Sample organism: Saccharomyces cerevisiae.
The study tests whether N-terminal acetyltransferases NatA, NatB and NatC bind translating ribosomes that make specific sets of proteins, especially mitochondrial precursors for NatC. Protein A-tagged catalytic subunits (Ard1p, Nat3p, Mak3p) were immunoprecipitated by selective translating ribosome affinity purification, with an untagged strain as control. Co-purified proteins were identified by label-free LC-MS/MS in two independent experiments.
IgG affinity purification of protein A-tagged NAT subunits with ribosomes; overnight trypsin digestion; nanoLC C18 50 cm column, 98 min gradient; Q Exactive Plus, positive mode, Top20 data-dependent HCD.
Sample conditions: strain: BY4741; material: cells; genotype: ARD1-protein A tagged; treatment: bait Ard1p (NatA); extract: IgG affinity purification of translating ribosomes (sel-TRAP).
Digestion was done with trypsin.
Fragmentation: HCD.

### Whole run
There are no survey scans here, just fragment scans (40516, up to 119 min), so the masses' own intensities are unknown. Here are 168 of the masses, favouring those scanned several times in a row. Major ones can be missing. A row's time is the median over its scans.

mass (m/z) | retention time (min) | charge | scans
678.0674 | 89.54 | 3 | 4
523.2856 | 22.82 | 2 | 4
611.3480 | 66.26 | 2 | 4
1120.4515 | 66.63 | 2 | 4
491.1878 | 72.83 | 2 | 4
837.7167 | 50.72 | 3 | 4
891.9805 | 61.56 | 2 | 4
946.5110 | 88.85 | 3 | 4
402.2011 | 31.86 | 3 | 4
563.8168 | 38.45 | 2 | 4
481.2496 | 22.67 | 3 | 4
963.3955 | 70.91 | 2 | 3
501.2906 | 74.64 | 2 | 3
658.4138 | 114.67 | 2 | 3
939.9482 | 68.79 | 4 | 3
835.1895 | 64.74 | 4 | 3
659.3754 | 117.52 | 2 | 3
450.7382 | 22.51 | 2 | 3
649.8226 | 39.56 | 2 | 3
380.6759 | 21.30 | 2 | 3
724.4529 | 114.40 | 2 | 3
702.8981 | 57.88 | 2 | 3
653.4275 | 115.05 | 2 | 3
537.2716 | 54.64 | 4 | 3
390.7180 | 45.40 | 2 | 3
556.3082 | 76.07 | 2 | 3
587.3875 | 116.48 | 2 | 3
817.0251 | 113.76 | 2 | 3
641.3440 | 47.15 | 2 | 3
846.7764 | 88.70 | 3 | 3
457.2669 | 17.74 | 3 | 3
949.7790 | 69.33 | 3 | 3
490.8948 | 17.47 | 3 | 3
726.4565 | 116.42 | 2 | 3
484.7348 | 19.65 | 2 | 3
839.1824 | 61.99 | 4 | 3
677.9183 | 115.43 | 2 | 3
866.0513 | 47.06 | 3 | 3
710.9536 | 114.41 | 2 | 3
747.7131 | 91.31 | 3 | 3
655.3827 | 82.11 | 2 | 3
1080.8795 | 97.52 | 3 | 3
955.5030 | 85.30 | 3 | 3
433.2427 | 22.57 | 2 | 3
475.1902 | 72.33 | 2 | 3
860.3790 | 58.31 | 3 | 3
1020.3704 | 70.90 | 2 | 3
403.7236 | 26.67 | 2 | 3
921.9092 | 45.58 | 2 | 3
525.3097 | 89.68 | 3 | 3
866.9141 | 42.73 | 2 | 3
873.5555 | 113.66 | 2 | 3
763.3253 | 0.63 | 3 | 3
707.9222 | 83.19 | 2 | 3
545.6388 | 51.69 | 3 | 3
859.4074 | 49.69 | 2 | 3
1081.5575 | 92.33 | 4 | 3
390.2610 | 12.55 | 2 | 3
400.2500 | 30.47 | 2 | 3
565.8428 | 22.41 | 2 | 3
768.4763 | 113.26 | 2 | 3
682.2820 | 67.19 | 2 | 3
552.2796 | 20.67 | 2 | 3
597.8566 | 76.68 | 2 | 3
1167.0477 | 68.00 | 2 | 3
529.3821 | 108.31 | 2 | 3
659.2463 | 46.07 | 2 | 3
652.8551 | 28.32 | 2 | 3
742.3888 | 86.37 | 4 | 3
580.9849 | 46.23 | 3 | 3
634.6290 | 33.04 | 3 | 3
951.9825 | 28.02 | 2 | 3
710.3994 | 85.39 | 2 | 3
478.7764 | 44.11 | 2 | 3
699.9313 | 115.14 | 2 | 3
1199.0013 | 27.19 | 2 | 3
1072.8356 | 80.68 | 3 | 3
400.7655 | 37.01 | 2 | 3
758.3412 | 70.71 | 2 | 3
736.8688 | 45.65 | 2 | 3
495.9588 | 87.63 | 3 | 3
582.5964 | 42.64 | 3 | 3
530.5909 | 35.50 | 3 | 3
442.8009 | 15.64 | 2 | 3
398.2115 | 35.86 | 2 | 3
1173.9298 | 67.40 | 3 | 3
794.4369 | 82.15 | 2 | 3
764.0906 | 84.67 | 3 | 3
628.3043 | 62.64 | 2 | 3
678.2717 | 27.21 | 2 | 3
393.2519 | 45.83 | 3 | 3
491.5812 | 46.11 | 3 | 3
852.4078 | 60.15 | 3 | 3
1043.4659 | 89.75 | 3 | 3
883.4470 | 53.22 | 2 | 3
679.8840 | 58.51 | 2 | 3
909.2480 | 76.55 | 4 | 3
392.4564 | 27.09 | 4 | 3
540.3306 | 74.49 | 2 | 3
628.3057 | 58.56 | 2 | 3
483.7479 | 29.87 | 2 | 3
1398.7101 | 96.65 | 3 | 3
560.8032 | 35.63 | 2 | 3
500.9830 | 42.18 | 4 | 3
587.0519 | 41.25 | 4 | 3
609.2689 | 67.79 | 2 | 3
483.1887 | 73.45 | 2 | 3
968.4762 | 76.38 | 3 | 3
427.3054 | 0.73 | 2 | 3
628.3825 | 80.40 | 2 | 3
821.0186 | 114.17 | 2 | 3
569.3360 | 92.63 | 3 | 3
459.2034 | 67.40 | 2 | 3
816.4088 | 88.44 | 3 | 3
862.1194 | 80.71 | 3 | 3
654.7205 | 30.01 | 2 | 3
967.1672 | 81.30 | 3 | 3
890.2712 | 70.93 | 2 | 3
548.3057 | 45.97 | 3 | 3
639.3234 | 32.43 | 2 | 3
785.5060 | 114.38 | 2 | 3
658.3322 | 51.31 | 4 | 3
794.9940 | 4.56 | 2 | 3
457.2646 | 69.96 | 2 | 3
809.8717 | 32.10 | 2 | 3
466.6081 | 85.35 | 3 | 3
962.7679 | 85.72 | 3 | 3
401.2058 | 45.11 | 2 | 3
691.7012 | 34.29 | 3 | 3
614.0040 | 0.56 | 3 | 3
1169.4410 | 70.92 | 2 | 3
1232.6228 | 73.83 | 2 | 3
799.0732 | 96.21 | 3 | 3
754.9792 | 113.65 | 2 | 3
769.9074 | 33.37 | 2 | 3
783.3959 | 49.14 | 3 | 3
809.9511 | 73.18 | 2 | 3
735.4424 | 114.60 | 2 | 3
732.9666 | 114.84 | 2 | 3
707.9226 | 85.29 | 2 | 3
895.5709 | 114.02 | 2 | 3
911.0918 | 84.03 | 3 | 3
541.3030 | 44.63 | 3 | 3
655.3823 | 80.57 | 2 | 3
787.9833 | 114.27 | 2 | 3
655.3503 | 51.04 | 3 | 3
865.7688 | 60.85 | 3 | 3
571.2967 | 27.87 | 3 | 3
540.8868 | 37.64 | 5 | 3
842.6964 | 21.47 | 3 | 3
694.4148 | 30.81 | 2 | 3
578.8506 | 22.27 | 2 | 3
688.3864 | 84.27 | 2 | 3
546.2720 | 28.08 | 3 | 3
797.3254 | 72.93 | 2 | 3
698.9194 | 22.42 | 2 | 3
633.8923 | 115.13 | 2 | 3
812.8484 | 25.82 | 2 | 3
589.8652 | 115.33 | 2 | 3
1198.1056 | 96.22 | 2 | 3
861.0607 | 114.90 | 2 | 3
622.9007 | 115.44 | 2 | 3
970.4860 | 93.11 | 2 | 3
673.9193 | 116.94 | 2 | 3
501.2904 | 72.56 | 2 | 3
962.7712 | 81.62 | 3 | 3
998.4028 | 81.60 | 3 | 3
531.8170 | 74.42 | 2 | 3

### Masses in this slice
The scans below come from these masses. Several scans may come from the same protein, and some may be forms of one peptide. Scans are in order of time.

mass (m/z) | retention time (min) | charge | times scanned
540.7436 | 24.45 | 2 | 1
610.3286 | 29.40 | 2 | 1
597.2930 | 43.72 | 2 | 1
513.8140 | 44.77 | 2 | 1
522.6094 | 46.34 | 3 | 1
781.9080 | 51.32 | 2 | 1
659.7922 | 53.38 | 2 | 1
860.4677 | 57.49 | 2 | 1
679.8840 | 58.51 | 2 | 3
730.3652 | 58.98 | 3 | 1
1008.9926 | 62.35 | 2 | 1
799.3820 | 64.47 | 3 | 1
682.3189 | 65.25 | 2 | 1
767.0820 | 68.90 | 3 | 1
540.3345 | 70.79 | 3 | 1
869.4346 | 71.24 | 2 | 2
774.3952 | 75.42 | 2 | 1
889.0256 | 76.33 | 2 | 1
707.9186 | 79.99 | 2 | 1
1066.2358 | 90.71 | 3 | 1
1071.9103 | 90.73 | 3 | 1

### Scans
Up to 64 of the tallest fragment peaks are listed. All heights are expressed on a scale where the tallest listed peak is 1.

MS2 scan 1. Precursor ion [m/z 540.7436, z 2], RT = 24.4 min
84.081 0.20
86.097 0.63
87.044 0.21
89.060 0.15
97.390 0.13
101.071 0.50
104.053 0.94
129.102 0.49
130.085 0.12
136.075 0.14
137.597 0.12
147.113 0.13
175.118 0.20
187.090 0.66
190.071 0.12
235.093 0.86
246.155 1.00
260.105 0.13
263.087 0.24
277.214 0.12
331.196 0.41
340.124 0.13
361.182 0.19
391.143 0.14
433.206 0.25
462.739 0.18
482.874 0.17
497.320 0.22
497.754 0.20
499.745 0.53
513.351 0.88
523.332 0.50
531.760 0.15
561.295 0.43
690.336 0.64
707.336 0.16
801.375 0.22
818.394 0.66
Peaks accounted for:
  246.155 y2
  104.053 imm. M
  235.093 a2
  818.394 y7
  690.336 y6
  86.097 imm. L/I
  101.071 imm. Q
  561.295 y5
  263.087 b2
  801.375 y7-NH3
  175.118 y1
  361.182 y3
  391.143 b3
  260.105 internal-MQ
Assignment: MMQESIDAR (0.99)
Protein: Nonsense-mediated mRNA decay protein 2 (NMD2, P38798)

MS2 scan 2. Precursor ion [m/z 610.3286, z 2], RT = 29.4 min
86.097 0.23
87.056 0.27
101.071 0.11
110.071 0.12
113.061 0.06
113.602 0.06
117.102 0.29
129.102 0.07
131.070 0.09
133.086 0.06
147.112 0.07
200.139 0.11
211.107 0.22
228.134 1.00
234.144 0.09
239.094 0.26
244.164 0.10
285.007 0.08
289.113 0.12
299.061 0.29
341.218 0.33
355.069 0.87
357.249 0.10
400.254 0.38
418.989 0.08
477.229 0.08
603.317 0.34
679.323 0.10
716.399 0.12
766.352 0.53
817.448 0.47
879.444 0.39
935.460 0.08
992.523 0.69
Peaks accounted for:
  228.134 b2
  992.523 y9
  766.352 y7
  879.444 y8
  341.218 b3
  86.097 imm. L/I
  211.107 b2-NH3
  200.139 a2
  101.071 imm. Q
  679.323 y6
  234.144 y2
  477.229 y4
  129.102 y1-H2O
  147.112 y1
Assignment: VQLLSTTQDSK (0.99)
Protein: U3 small nucleolar RNA-associated protein 16 (BUD21, Q08492)

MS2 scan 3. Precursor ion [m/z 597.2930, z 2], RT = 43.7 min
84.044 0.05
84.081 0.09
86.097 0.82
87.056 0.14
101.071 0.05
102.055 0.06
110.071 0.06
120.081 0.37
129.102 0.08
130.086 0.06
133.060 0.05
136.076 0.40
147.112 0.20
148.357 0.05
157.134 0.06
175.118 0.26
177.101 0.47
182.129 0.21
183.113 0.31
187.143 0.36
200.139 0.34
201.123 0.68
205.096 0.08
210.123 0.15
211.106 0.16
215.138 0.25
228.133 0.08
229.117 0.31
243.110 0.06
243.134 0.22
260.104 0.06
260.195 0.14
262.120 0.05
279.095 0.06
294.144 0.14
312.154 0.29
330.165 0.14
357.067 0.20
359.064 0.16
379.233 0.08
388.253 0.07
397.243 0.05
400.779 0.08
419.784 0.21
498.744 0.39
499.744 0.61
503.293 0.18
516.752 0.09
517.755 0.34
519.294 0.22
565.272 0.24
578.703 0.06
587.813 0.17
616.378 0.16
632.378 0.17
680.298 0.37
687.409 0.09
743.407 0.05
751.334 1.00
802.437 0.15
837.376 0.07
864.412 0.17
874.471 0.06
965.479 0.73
Peaks accounted for:
  751.334 y6
  86.097 imm. L/I
  201.123 a2
  120.081 imm. F
  680.298 y5
  187.143 internal-TI-CO
  229.117 b2
  312.154 b3-H2O
  175.118 y1
  215.138 internal-TI
  565.272 y4
  864.412 y7
  211.106 b2-H2O
  87.056 imm. N
  330.165 b3
  102.055 a1
  84.044 imm. E-H2O
  262.120 internal-FN
Assignment: EVTIADFNER (0.99)
Protein: Lysine--tRNA ligase, mitochondrial (MSK1, P32048)

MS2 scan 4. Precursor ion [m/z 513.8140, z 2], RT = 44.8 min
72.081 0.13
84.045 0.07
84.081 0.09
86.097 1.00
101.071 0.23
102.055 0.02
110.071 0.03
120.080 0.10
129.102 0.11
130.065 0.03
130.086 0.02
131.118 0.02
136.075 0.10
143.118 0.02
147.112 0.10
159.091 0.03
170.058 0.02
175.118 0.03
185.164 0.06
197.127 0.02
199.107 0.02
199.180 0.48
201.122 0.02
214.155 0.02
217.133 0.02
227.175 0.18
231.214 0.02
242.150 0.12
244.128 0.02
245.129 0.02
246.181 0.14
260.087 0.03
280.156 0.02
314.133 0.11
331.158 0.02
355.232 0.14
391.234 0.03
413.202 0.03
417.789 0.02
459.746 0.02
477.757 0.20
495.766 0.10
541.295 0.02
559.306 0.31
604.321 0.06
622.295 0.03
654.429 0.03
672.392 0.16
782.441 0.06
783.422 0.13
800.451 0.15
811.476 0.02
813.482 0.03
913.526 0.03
Peaks accounted for:
  86.097 imm. L/I
  199.180 a2
  559.306 y5
  101.071 imm. Q
  227.175 b2
  672.392 y6
  800.451 y7
  355.232 b3
  246.181 y2
  72.081 imm. V
  783.422 y7-NH3
  242.150 internal-LQ
  129.102 y1-H2O
  314.133 internal-PTD
  147.112 y1
  84.081 imm. K-NH3
  84.045 imm. Q-NH3
  782.441 y7-H2O
  413.202 internal-PTDV
  913.526 y8
  214.155 internal-LQ-CO
  130.086 y1-NH3
  541.295 y5-H2O
  280.156 y5++
  199.107 internal-PT
Assignment: ILQLPTDVK (0.99)
Protein: Nonsense-mediated mRNA decay protein 2 (NMD2, P38798)

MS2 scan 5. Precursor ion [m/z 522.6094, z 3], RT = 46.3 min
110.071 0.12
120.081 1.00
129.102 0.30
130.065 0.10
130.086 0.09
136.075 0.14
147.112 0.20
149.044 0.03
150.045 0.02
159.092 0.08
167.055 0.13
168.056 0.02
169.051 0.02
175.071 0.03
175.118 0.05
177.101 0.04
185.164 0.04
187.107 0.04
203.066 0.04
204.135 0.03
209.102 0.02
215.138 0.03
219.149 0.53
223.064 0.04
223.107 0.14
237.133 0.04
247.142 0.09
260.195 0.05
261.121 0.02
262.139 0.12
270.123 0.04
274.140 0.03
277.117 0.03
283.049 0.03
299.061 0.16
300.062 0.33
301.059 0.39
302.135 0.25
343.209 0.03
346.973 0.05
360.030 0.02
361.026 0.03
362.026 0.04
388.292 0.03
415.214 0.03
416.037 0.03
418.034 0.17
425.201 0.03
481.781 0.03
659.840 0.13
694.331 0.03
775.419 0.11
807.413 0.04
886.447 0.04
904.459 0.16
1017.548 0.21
Peaks accounted for:
  120.081 imm. F
  219.149 a2
  129.102 y1-H2O
  302.135 internal-VSD
  1017.548 y8
  147.112 y1
  904.459 y7
  659.840 y11++
  775.419 y6
  247.142 b2
  130.086 y1-NH3
  260.195 y2
  886.447 y7-H2O
  203.066 internal-SD
  187.107 internal-VS
  388.292 y3
  175.071 internal-SD-CO
Assignment: FVSDVLEEEEKLK selected as M+1 (0.99)
Protein: Nonsense-mediated mRNA decay protein 2 (NMD2, P38798)

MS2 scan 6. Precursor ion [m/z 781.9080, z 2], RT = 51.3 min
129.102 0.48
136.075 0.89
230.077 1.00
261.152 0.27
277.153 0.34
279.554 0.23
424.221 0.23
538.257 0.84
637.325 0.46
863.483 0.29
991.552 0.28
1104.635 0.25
Peaks accounted for:
  230.077 b2
  136.075 imm. Y
  538.257 y4
  129.102 y1-H2O
  637.325 y5
  863.483 y7
  991.552 y8
  261.152 y2
  1104.635 y9
  424.221 y3
Assignment: NDTQLQLIVNYNK (0.90)
Protein: Lysine--tRNA ligase, mitochondrial (MSK1, P32048)

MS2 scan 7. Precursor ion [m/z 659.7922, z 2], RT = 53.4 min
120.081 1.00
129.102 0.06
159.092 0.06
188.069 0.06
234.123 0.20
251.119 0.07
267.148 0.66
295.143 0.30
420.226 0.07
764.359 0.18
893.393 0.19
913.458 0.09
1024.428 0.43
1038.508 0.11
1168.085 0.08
Peaks accounted for:
  120.081 imm. F
  267.148 a2
  1024.428 y8
  295.143 b2
  893.393 y7
  764.359 y6
  420.226 y3
  129.102 y1-H2O
  159.092 imm. W
Assignment: FFMETQDWSK (0.90)
Protein: Nonsense-mediated mRNA decay protein 2 (NMD2, P38798)

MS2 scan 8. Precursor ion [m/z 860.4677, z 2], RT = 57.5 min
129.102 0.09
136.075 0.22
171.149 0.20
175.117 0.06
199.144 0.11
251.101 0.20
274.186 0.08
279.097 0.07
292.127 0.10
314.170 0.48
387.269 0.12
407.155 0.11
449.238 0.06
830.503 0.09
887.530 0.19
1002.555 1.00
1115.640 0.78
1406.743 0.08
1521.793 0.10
Peaks accounted for:
  1002.555 y9
  1115.640 y10
  314.170 b3
  136.075 imm. Y
  171.149 a2
  251.101 internal-DY-CO
  887.530 y8
  387.269 y3
  199.144 b2
  407.155 internal-DYQ
  292.127 internal-YQ
  1521.793 y13
  830.503 y7
  274.186 y2
  1406.743 y12
  279.097 internal-DY
  175.117 y1
Assignment: VVDYQLN[Deamidated]GTQTLLVR (0.99)
Protein: Lysine--tRNA ligase, mitochondrial (MSK1, P32048)

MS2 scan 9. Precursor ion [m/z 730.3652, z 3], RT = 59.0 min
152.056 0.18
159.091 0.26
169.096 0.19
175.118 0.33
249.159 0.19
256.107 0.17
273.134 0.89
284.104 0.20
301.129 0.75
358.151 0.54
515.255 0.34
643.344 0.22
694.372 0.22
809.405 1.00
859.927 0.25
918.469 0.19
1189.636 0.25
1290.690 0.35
Peaks accounted for:
  809.405 y14++
  273.134 a2
  301.129 b2
  358.151 b3
  515.255 y4
  175.118 y1
  159.091 imm. W
  859.927 y15++
  1189.636 y10
  643.344 y5
  284.104 b2-NH3
  918.469 y7
  169.096 internal-PA
Assignment: NWGLTPAMETGLFQKPQDR (0.99)
Protein: RNA-binding suppressor of PAS kinase protein 1 (RBS1, Q05672)

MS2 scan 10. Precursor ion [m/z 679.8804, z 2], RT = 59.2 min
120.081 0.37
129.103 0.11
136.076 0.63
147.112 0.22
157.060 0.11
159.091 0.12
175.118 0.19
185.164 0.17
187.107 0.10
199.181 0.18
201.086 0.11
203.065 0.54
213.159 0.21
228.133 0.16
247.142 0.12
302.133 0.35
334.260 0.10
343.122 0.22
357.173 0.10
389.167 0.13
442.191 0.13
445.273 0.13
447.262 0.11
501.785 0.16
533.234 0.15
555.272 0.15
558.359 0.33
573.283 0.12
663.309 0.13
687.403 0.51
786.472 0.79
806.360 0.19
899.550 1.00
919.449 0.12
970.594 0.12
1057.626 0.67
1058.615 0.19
Peaks accounted for:
  899.550 y8
  786.472 y7
  1057.626 y10
  203.065 b2
  687.403 y6
  302.133 b3
  558.359 y5
  147.112 y1
  213.159 internal-LV
  185.164 internal-LV-CO
  228.133 internal-LN
  555.272 b6-H2O
  389.167 b4
  445.273 y4
  442.191 b5-H2O
  970.594 y9
  573.283 b6
  129.103 y1-H2O
  357.173 internal-ELN
  187.107 internal-VS
Assignment: SDVSALVELNIAK (0.99)
Protein: 3-hydroxy-3-methylglutaryl-coenzyme A reductase 1 (HMG1, P12683)

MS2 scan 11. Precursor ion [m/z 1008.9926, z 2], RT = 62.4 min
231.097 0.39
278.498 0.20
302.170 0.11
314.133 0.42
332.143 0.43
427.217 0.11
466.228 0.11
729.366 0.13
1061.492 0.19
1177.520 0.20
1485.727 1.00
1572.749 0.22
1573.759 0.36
Peaks accounted for:
  1485.727 y12
  332.143 b3
  314.133 b3-H2O
  231.097 b2
  1573.759 y13 13C
  1572.749 y13
  1061.492 y8
  302.170 internal-TLS
  427.217 b4-H2O
Assignment: TETLSPVIDYQYVETMK (0.90)
Protein: Lysine--tRNA ligase, mitochondrial (MSK1, P32048)

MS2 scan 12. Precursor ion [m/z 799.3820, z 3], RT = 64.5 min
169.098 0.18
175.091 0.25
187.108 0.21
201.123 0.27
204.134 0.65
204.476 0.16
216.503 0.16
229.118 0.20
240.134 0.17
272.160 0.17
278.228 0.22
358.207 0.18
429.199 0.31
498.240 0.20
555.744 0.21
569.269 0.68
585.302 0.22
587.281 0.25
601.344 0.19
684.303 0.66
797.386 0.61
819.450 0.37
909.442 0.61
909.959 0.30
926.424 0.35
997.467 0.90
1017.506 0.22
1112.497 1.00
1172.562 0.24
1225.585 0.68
Peaks accounted for:
  1112.497 y10
  997.467 y9
  569.269 y5
  1225.585 y11
  684.303 y6
  204.134 y2
  797.386 y7
  926.424 y8
  429.199 internal-EALD
  201.123 internal-VE-CO
  587.281 b5
  187.108 y2-NH3
  498.240 y4
  229.118 internal-VE
  240.134 b2-H2O
Assignment: EKNNTPTSVEALDAELDAYMKG (0.90)
Protein: RNA annealing protein YRA2 (YRA2, P36036)

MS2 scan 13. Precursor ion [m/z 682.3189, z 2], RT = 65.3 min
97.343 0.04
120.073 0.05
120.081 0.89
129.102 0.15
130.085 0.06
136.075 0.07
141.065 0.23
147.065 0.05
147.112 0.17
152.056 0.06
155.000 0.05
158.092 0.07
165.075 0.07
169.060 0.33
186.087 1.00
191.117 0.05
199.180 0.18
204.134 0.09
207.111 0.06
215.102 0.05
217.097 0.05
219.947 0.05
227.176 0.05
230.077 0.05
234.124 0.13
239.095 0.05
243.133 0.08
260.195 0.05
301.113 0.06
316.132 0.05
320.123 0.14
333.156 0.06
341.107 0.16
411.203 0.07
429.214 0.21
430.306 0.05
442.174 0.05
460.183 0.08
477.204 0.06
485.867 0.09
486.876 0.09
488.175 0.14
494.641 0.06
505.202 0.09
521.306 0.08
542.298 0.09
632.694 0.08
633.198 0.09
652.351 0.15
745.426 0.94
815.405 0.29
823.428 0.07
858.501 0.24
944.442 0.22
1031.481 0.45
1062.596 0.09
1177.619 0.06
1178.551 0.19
Peaks accounted for:
  186.087 b2
  120.081 imm. F
  1031.481 y8
  169.060 b2-NH3
  815.405 y6
  944.442 y7
  1178.551 y9
  147.112 y1
  652.351 y5
  129.102 y1-H2O
  521.306 y4
  136.075 imm. Y
  158.092 a2
  130.085 y1-NH3
  333.156 b3
  260.195 y2
  316.132 b3-NH3
Assignment: ANFSEYMNFLK (0.99)
Protein: Lysine--tRNA ligase, mitochondrial (MSK1, P32048)

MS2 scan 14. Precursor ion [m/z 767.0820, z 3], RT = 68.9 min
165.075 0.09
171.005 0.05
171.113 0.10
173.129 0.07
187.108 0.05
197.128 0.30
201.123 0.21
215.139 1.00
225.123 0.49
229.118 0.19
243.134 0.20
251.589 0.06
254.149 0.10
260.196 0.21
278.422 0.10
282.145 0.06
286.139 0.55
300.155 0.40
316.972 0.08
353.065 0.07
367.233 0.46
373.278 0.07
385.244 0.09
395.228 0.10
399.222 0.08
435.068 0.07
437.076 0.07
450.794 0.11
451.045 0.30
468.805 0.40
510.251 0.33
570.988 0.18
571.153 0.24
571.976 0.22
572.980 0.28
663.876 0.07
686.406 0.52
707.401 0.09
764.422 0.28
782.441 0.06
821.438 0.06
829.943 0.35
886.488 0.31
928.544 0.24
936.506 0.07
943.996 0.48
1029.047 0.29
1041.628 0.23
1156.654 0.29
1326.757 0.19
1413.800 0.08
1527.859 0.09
Peaks accounted for:
  215.139 a2
  286.139 internal-GID
  686.406 y6
  225.123 b2-H2O
  943.996 y17++
  300.155 b3
  829.943 y15++
  510.251 b5-H2O
  886.488 y16++
  1156.654 y10
  1029.047 y19++
  764.422 y14++
  928.544 y8
  1041.628 y9
  201.123 internal-ID-CO
  260.196 y2
  243.134 b2
  229.118 internal-ID
  1326.757 y12
  395.228 b4-H2O
  171.113 internal-LG
  707.401 y13++
  1413.800 y13
  399.222 internal-LGID
  373.278 y3
  663.876 y12++
  282.145 b3-H2O
  821.438 y15-NH3++
Assignment: ELGIDLMNSGLDINKPSELLK (0.99)
Protein: Lysine--tRNA ligase, mitochondrial (MSK1, P32048)

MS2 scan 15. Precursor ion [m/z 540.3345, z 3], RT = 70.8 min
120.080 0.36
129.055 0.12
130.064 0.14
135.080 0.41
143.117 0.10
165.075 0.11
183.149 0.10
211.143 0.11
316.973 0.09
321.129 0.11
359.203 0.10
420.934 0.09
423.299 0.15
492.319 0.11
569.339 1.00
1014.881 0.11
Peaks accounted for:
  569.339 y5
  423.299 b4
  211.143 b2
  183.149 a2
  359.203 y3
Assignment: LPIVLSVSQLPLPSR (0.90)
Protein: Lysine--tRNA ligase, mitochondrial (MSK1, P32048)

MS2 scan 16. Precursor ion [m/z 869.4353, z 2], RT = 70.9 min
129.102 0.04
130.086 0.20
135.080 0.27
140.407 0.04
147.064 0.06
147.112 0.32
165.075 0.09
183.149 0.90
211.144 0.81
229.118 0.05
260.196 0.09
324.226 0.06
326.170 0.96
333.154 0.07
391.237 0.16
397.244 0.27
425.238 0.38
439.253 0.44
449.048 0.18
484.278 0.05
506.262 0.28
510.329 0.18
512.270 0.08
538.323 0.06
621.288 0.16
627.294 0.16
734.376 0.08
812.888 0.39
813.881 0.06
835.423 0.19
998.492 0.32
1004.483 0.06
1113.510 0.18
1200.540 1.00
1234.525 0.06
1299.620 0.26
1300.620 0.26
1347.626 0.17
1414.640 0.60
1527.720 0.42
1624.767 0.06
Peaks accounted for:
  1200.540 y10
  326.170 internal-PLD
  183.149 a2
  211.144 b2
  1414.640 y12
  439.253 b4
  1527.720 y13
  812.888 y14++
  425.238 internal-PLDV
  147.112 y1
  998.492 y8
  506.262 y4
  1300.620 y11 13C
  1299.620 y11
  130.086 y1-NH3
  835.423 y7
  1113.510 y9
  510.329 a5
  1347.626 b12
  391.237 y3
  621.288 y5
  627.294 internal-PLDVSD
  260.196 y2
  512.270 internal-PLDVS
  734.376 y6
  1624.767 y14
  324.226 b3
  1004.483 b9
  538.323 b5
  229.118 internal-LD
  129.102 y1-H2O
Assignment: IPLDVSDYTLDDMIK (0.99)
Protein: RNA annealing protein YRA2 (YRA2, P36036)

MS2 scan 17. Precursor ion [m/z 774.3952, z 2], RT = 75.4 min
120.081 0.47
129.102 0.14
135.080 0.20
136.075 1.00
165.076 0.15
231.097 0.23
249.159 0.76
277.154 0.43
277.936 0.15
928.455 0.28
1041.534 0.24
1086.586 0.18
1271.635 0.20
Peaks accounted for:
  136.075 imm. Y
  249.159 a2
  120.081 imm. F
  277.154 b2
  928.455 y7
  1041.534 y8
  231.097 internal-TE
  1271.635 y10
  129.102 y1-H2O
Assignment: YLTEIFNFEMIK (0.90)
Protein: Nonsense-mediated mRNA decay protein 2 (NMD2, P38798)

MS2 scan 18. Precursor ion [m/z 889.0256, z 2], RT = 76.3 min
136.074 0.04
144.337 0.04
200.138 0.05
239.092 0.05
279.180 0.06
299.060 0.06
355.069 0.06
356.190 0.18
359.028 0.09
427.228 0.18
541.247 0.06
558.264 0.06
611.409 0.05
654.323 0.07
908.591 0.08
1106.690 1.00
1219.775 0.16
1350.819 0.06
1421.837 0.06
Peaks accounted for:
  1106.690 y10
  356.190 b3
  427.228 b4
  1219.775 y11
  908.591 y8
  654.323 b6-NH3
  541.247 b5-NH3
  1421.837 y13
  1350.819 y12
  558.264 b5
  200.138 a2
Assignment: NLQAMLPTPTVPLLLR (0.90)
Protein: Protein PCF11 (PCF11, P39081)

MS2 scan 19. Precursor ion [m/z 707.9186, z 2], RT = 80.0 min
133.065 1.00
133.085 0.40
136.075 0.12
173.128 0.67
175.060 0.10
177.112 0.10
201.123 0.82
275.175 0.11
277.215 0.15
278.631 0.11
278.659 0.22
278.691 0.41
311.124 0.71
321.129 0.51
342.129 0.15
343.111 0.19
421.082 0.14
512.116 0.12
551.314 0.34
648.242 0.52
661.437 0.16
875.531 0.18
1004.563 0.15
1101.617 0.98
Peaks accounted for:
  1101.617 y9
  201.123 b2
  173.128 a2
  551.314 y9++
  875.531 y7
  661.437 y5
  1004.563 y8
  342.129 internal-PED
Assignment: SILPEDVIFLIR (0.90)
Protein: SAGA complex subunit SPT3 (SPT3, P06844)

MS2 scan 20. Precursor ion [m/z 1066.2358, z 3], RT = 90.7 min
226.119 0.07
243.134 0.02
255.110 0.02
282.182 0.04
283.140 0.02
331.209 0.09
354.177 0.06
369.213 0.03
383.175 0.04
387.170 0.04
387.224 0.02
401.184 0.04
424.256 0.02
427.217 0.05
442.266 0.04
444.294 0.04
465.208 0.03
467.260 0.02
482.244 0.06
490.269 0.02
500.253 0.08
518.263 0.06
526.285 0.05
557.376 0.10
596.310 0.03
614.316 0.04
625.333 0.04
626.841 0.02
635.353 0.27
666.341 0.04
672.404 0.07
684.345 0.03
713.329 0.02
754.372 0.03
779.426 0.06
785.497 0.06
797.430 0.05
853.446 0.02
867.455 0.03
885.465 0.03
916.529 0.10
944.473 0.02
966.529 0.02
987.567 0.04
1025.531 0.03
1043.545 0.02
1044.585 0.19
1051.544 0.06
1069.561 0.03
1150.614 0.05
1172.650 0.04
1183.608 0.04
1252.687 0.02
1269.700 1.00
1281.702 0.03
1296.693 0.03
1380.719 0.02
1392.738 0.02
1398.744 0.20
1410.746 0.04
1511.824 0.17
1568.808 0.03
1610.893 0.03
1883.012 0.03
Peaks accounted for:
  1269.700 y12
  635.353 y12++
  1398.744 y13
  1044.585 y10
  1511.824 y14
  916.529 y8
  557.376 y5
  331.209 y3
  500.253 b5-H2O
  672.404 y6
  226.119 internal-PQ
  518.263 b5
  354.177 internal-PQGA
  526.285 internal-PSIEV
  427.217 internal-PSIE
  797.430 b8-H2O
  987.567 y9
  282.182 b3-H2O
  444.294 y4
  1172.650 y11
  1183.608 b12-H2O
  1610.893 y15
  369.213 b4-H2O
  1025.531 b10-H2O
  1296.693 b13-H2O
  1568.808 b17-H2O
  1883.012 y19
  684.345 b7-H2O
  626.841 y12-NH3++
  243.134 internal-IE
  1380.719 y13-H2O
  1043.545 b10
  283.140 internal-PQG
  944.473 b9
  387.224 b4
  490.269 a5
Assignment: ISVSMPSIEVGTIGGGTVLEPQGAMLDLLGVR (0.99)
Protein: 3-hydroxy-3-methylglutaryl-coenzyme A reductase 1 (HMG1, P12683) (or a close relative)

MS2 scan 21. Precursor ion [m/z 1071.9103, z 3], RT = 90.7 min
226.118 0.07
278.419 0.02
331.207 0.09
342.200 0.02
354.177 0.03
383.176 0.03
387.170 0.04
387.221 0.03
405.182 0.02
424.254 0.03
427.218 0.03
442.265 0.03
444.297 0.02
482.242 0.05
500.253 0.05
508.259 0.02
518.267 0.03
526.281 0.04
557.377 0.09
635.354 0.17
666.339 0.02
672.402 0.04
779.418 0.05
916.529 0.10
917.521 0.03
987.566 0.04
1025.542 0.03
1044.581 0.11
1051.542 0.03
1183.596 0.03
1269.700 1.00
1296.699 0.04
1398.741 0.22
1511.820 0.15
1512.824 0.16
Peaks accounted for:
  1269.700 y12
  1398.741 y13
  635.354 y12++
  1512.824 y14 13C
  1511.820 y14
  1044.581 y10
  916.529 y8
  557.377 y5
  331.207 y3
  226.118 internal-PQ
  500.253 b5-H2O
  987.566 y9
  672.402 y6
  518.267 b5
  354.177 internal-PQGA
  387.221 b4
  444.297 y4
  342.200 internal-IEV
  405.182 internal-SVSM
Assignment: ISVSMP[Oxidation]SIEVGTIGGGTVLEPQGAMLDLLGVR selected as M+1 (0.55); ISVSM[Oxidation]PSIEVGTIGGGTVLEPQGAMLDLLGVR selected as M+1 (0.35)
Protein: 3-hydroxy-3-methylglutaryl-coenzyme A reductase 1 (HMG1, P12683) (or a close relative)

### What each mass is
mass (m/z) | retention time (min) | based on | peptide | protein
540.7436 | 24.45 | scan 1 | MMQESIDAR | NMD2
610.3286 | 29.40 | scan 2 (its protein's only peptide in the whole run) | VQLLSTTQDSK | BUD21 (rests on one peptide)
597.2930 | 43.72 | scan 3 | EVTIADFNER | MSK1
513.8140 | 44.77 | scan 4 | ILQLPTDVK | NMD2
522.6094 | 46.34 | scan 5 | FVSDVLEEEEKLK selected as M+1 | NMD2
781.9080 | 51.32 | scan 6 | NDTQLQLIVNYNK | MSK1
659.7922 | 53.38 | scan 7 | FFMETQDWSK | NMD2
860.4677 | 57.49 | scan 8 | VVDYQLN[Deamidated]GTQTLLVR | MSK1
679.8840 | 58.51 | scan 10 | SDVSALVELNIAK | HMG1
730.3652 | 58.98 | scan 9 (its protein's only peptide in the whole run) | NWGLTPAMETGLFQKPQDR | RBS1 (rests on one peptide)
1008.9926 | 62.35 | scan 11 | TETLSPVIDYQYVETMK | MSK1
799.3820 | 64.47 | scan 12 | EKNNTPTSVEALDAELDAYMKG | YRA2
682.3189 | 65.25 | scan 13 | ANFSEYMNFLK | MSK1
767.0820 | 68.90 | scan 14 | ELGIDLMNSGLDINKPSELLK | MSK1
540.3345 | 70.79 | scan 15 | LPIVLSVSQLPLPSR | MSK1
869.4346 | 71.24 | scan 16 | IPLDVSDYTLDDMIK | YRA2
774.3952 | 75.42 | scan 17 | YLTEIFNFEMIK | NMD2
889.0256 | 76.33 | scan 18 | NLQAMLPTPTVPLLLR | PCF11
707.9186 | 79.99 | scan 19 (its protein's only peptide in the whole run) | SILPEDVIFLIR | SPT3 (rests on one peptide)
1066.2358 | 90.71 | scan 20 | ISVSMPSIEVGTIGGGTVLEPQGAMLDLLGVR | HMG1 (or a close relative)
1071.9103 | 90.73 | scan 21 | ISVSMP[Oxidation]SIEVGTIGGGTVLEPQGAMLDLLGVR selected as M+1 (site uncertain) | HMG1 (or a close relative)

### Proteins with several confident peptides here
- Scans 1, 4, 5, 7 and 17: 5 peptides of Nonsense-mediated mRNA decay protein 2 (NMD2, P38798). These scans cover residues 416-425, 679-690, 981-989 and 1052-1073 of its 1089 residues.
- Scans 3, 6, 8, 11, 13, 14 and 15: 7 peptides of Lysine--tRNA ligase, mitochondrial (MSK1, P32048). These scans cover residues 74-83, 131-143, 152-162, 190-204, 216-230, 388-408 and 519-535 of its 576 residues.
- Scans 10, 20 and 21: 2 peptides of 3-hydroxy-3-methylglutaryl-coenzyme A reductase 1 (HMG1, P12683). These scans cover residues 880-892 and 947-978 of its 1054 residues. 1 of the peptides could also come from a close relative.
- Scans 12 and 16: 2 peptides of RNA annealing protein YRA2 (YRA2, P36036). These scans cover residues 71-85 and 182-203 of its 203 residues.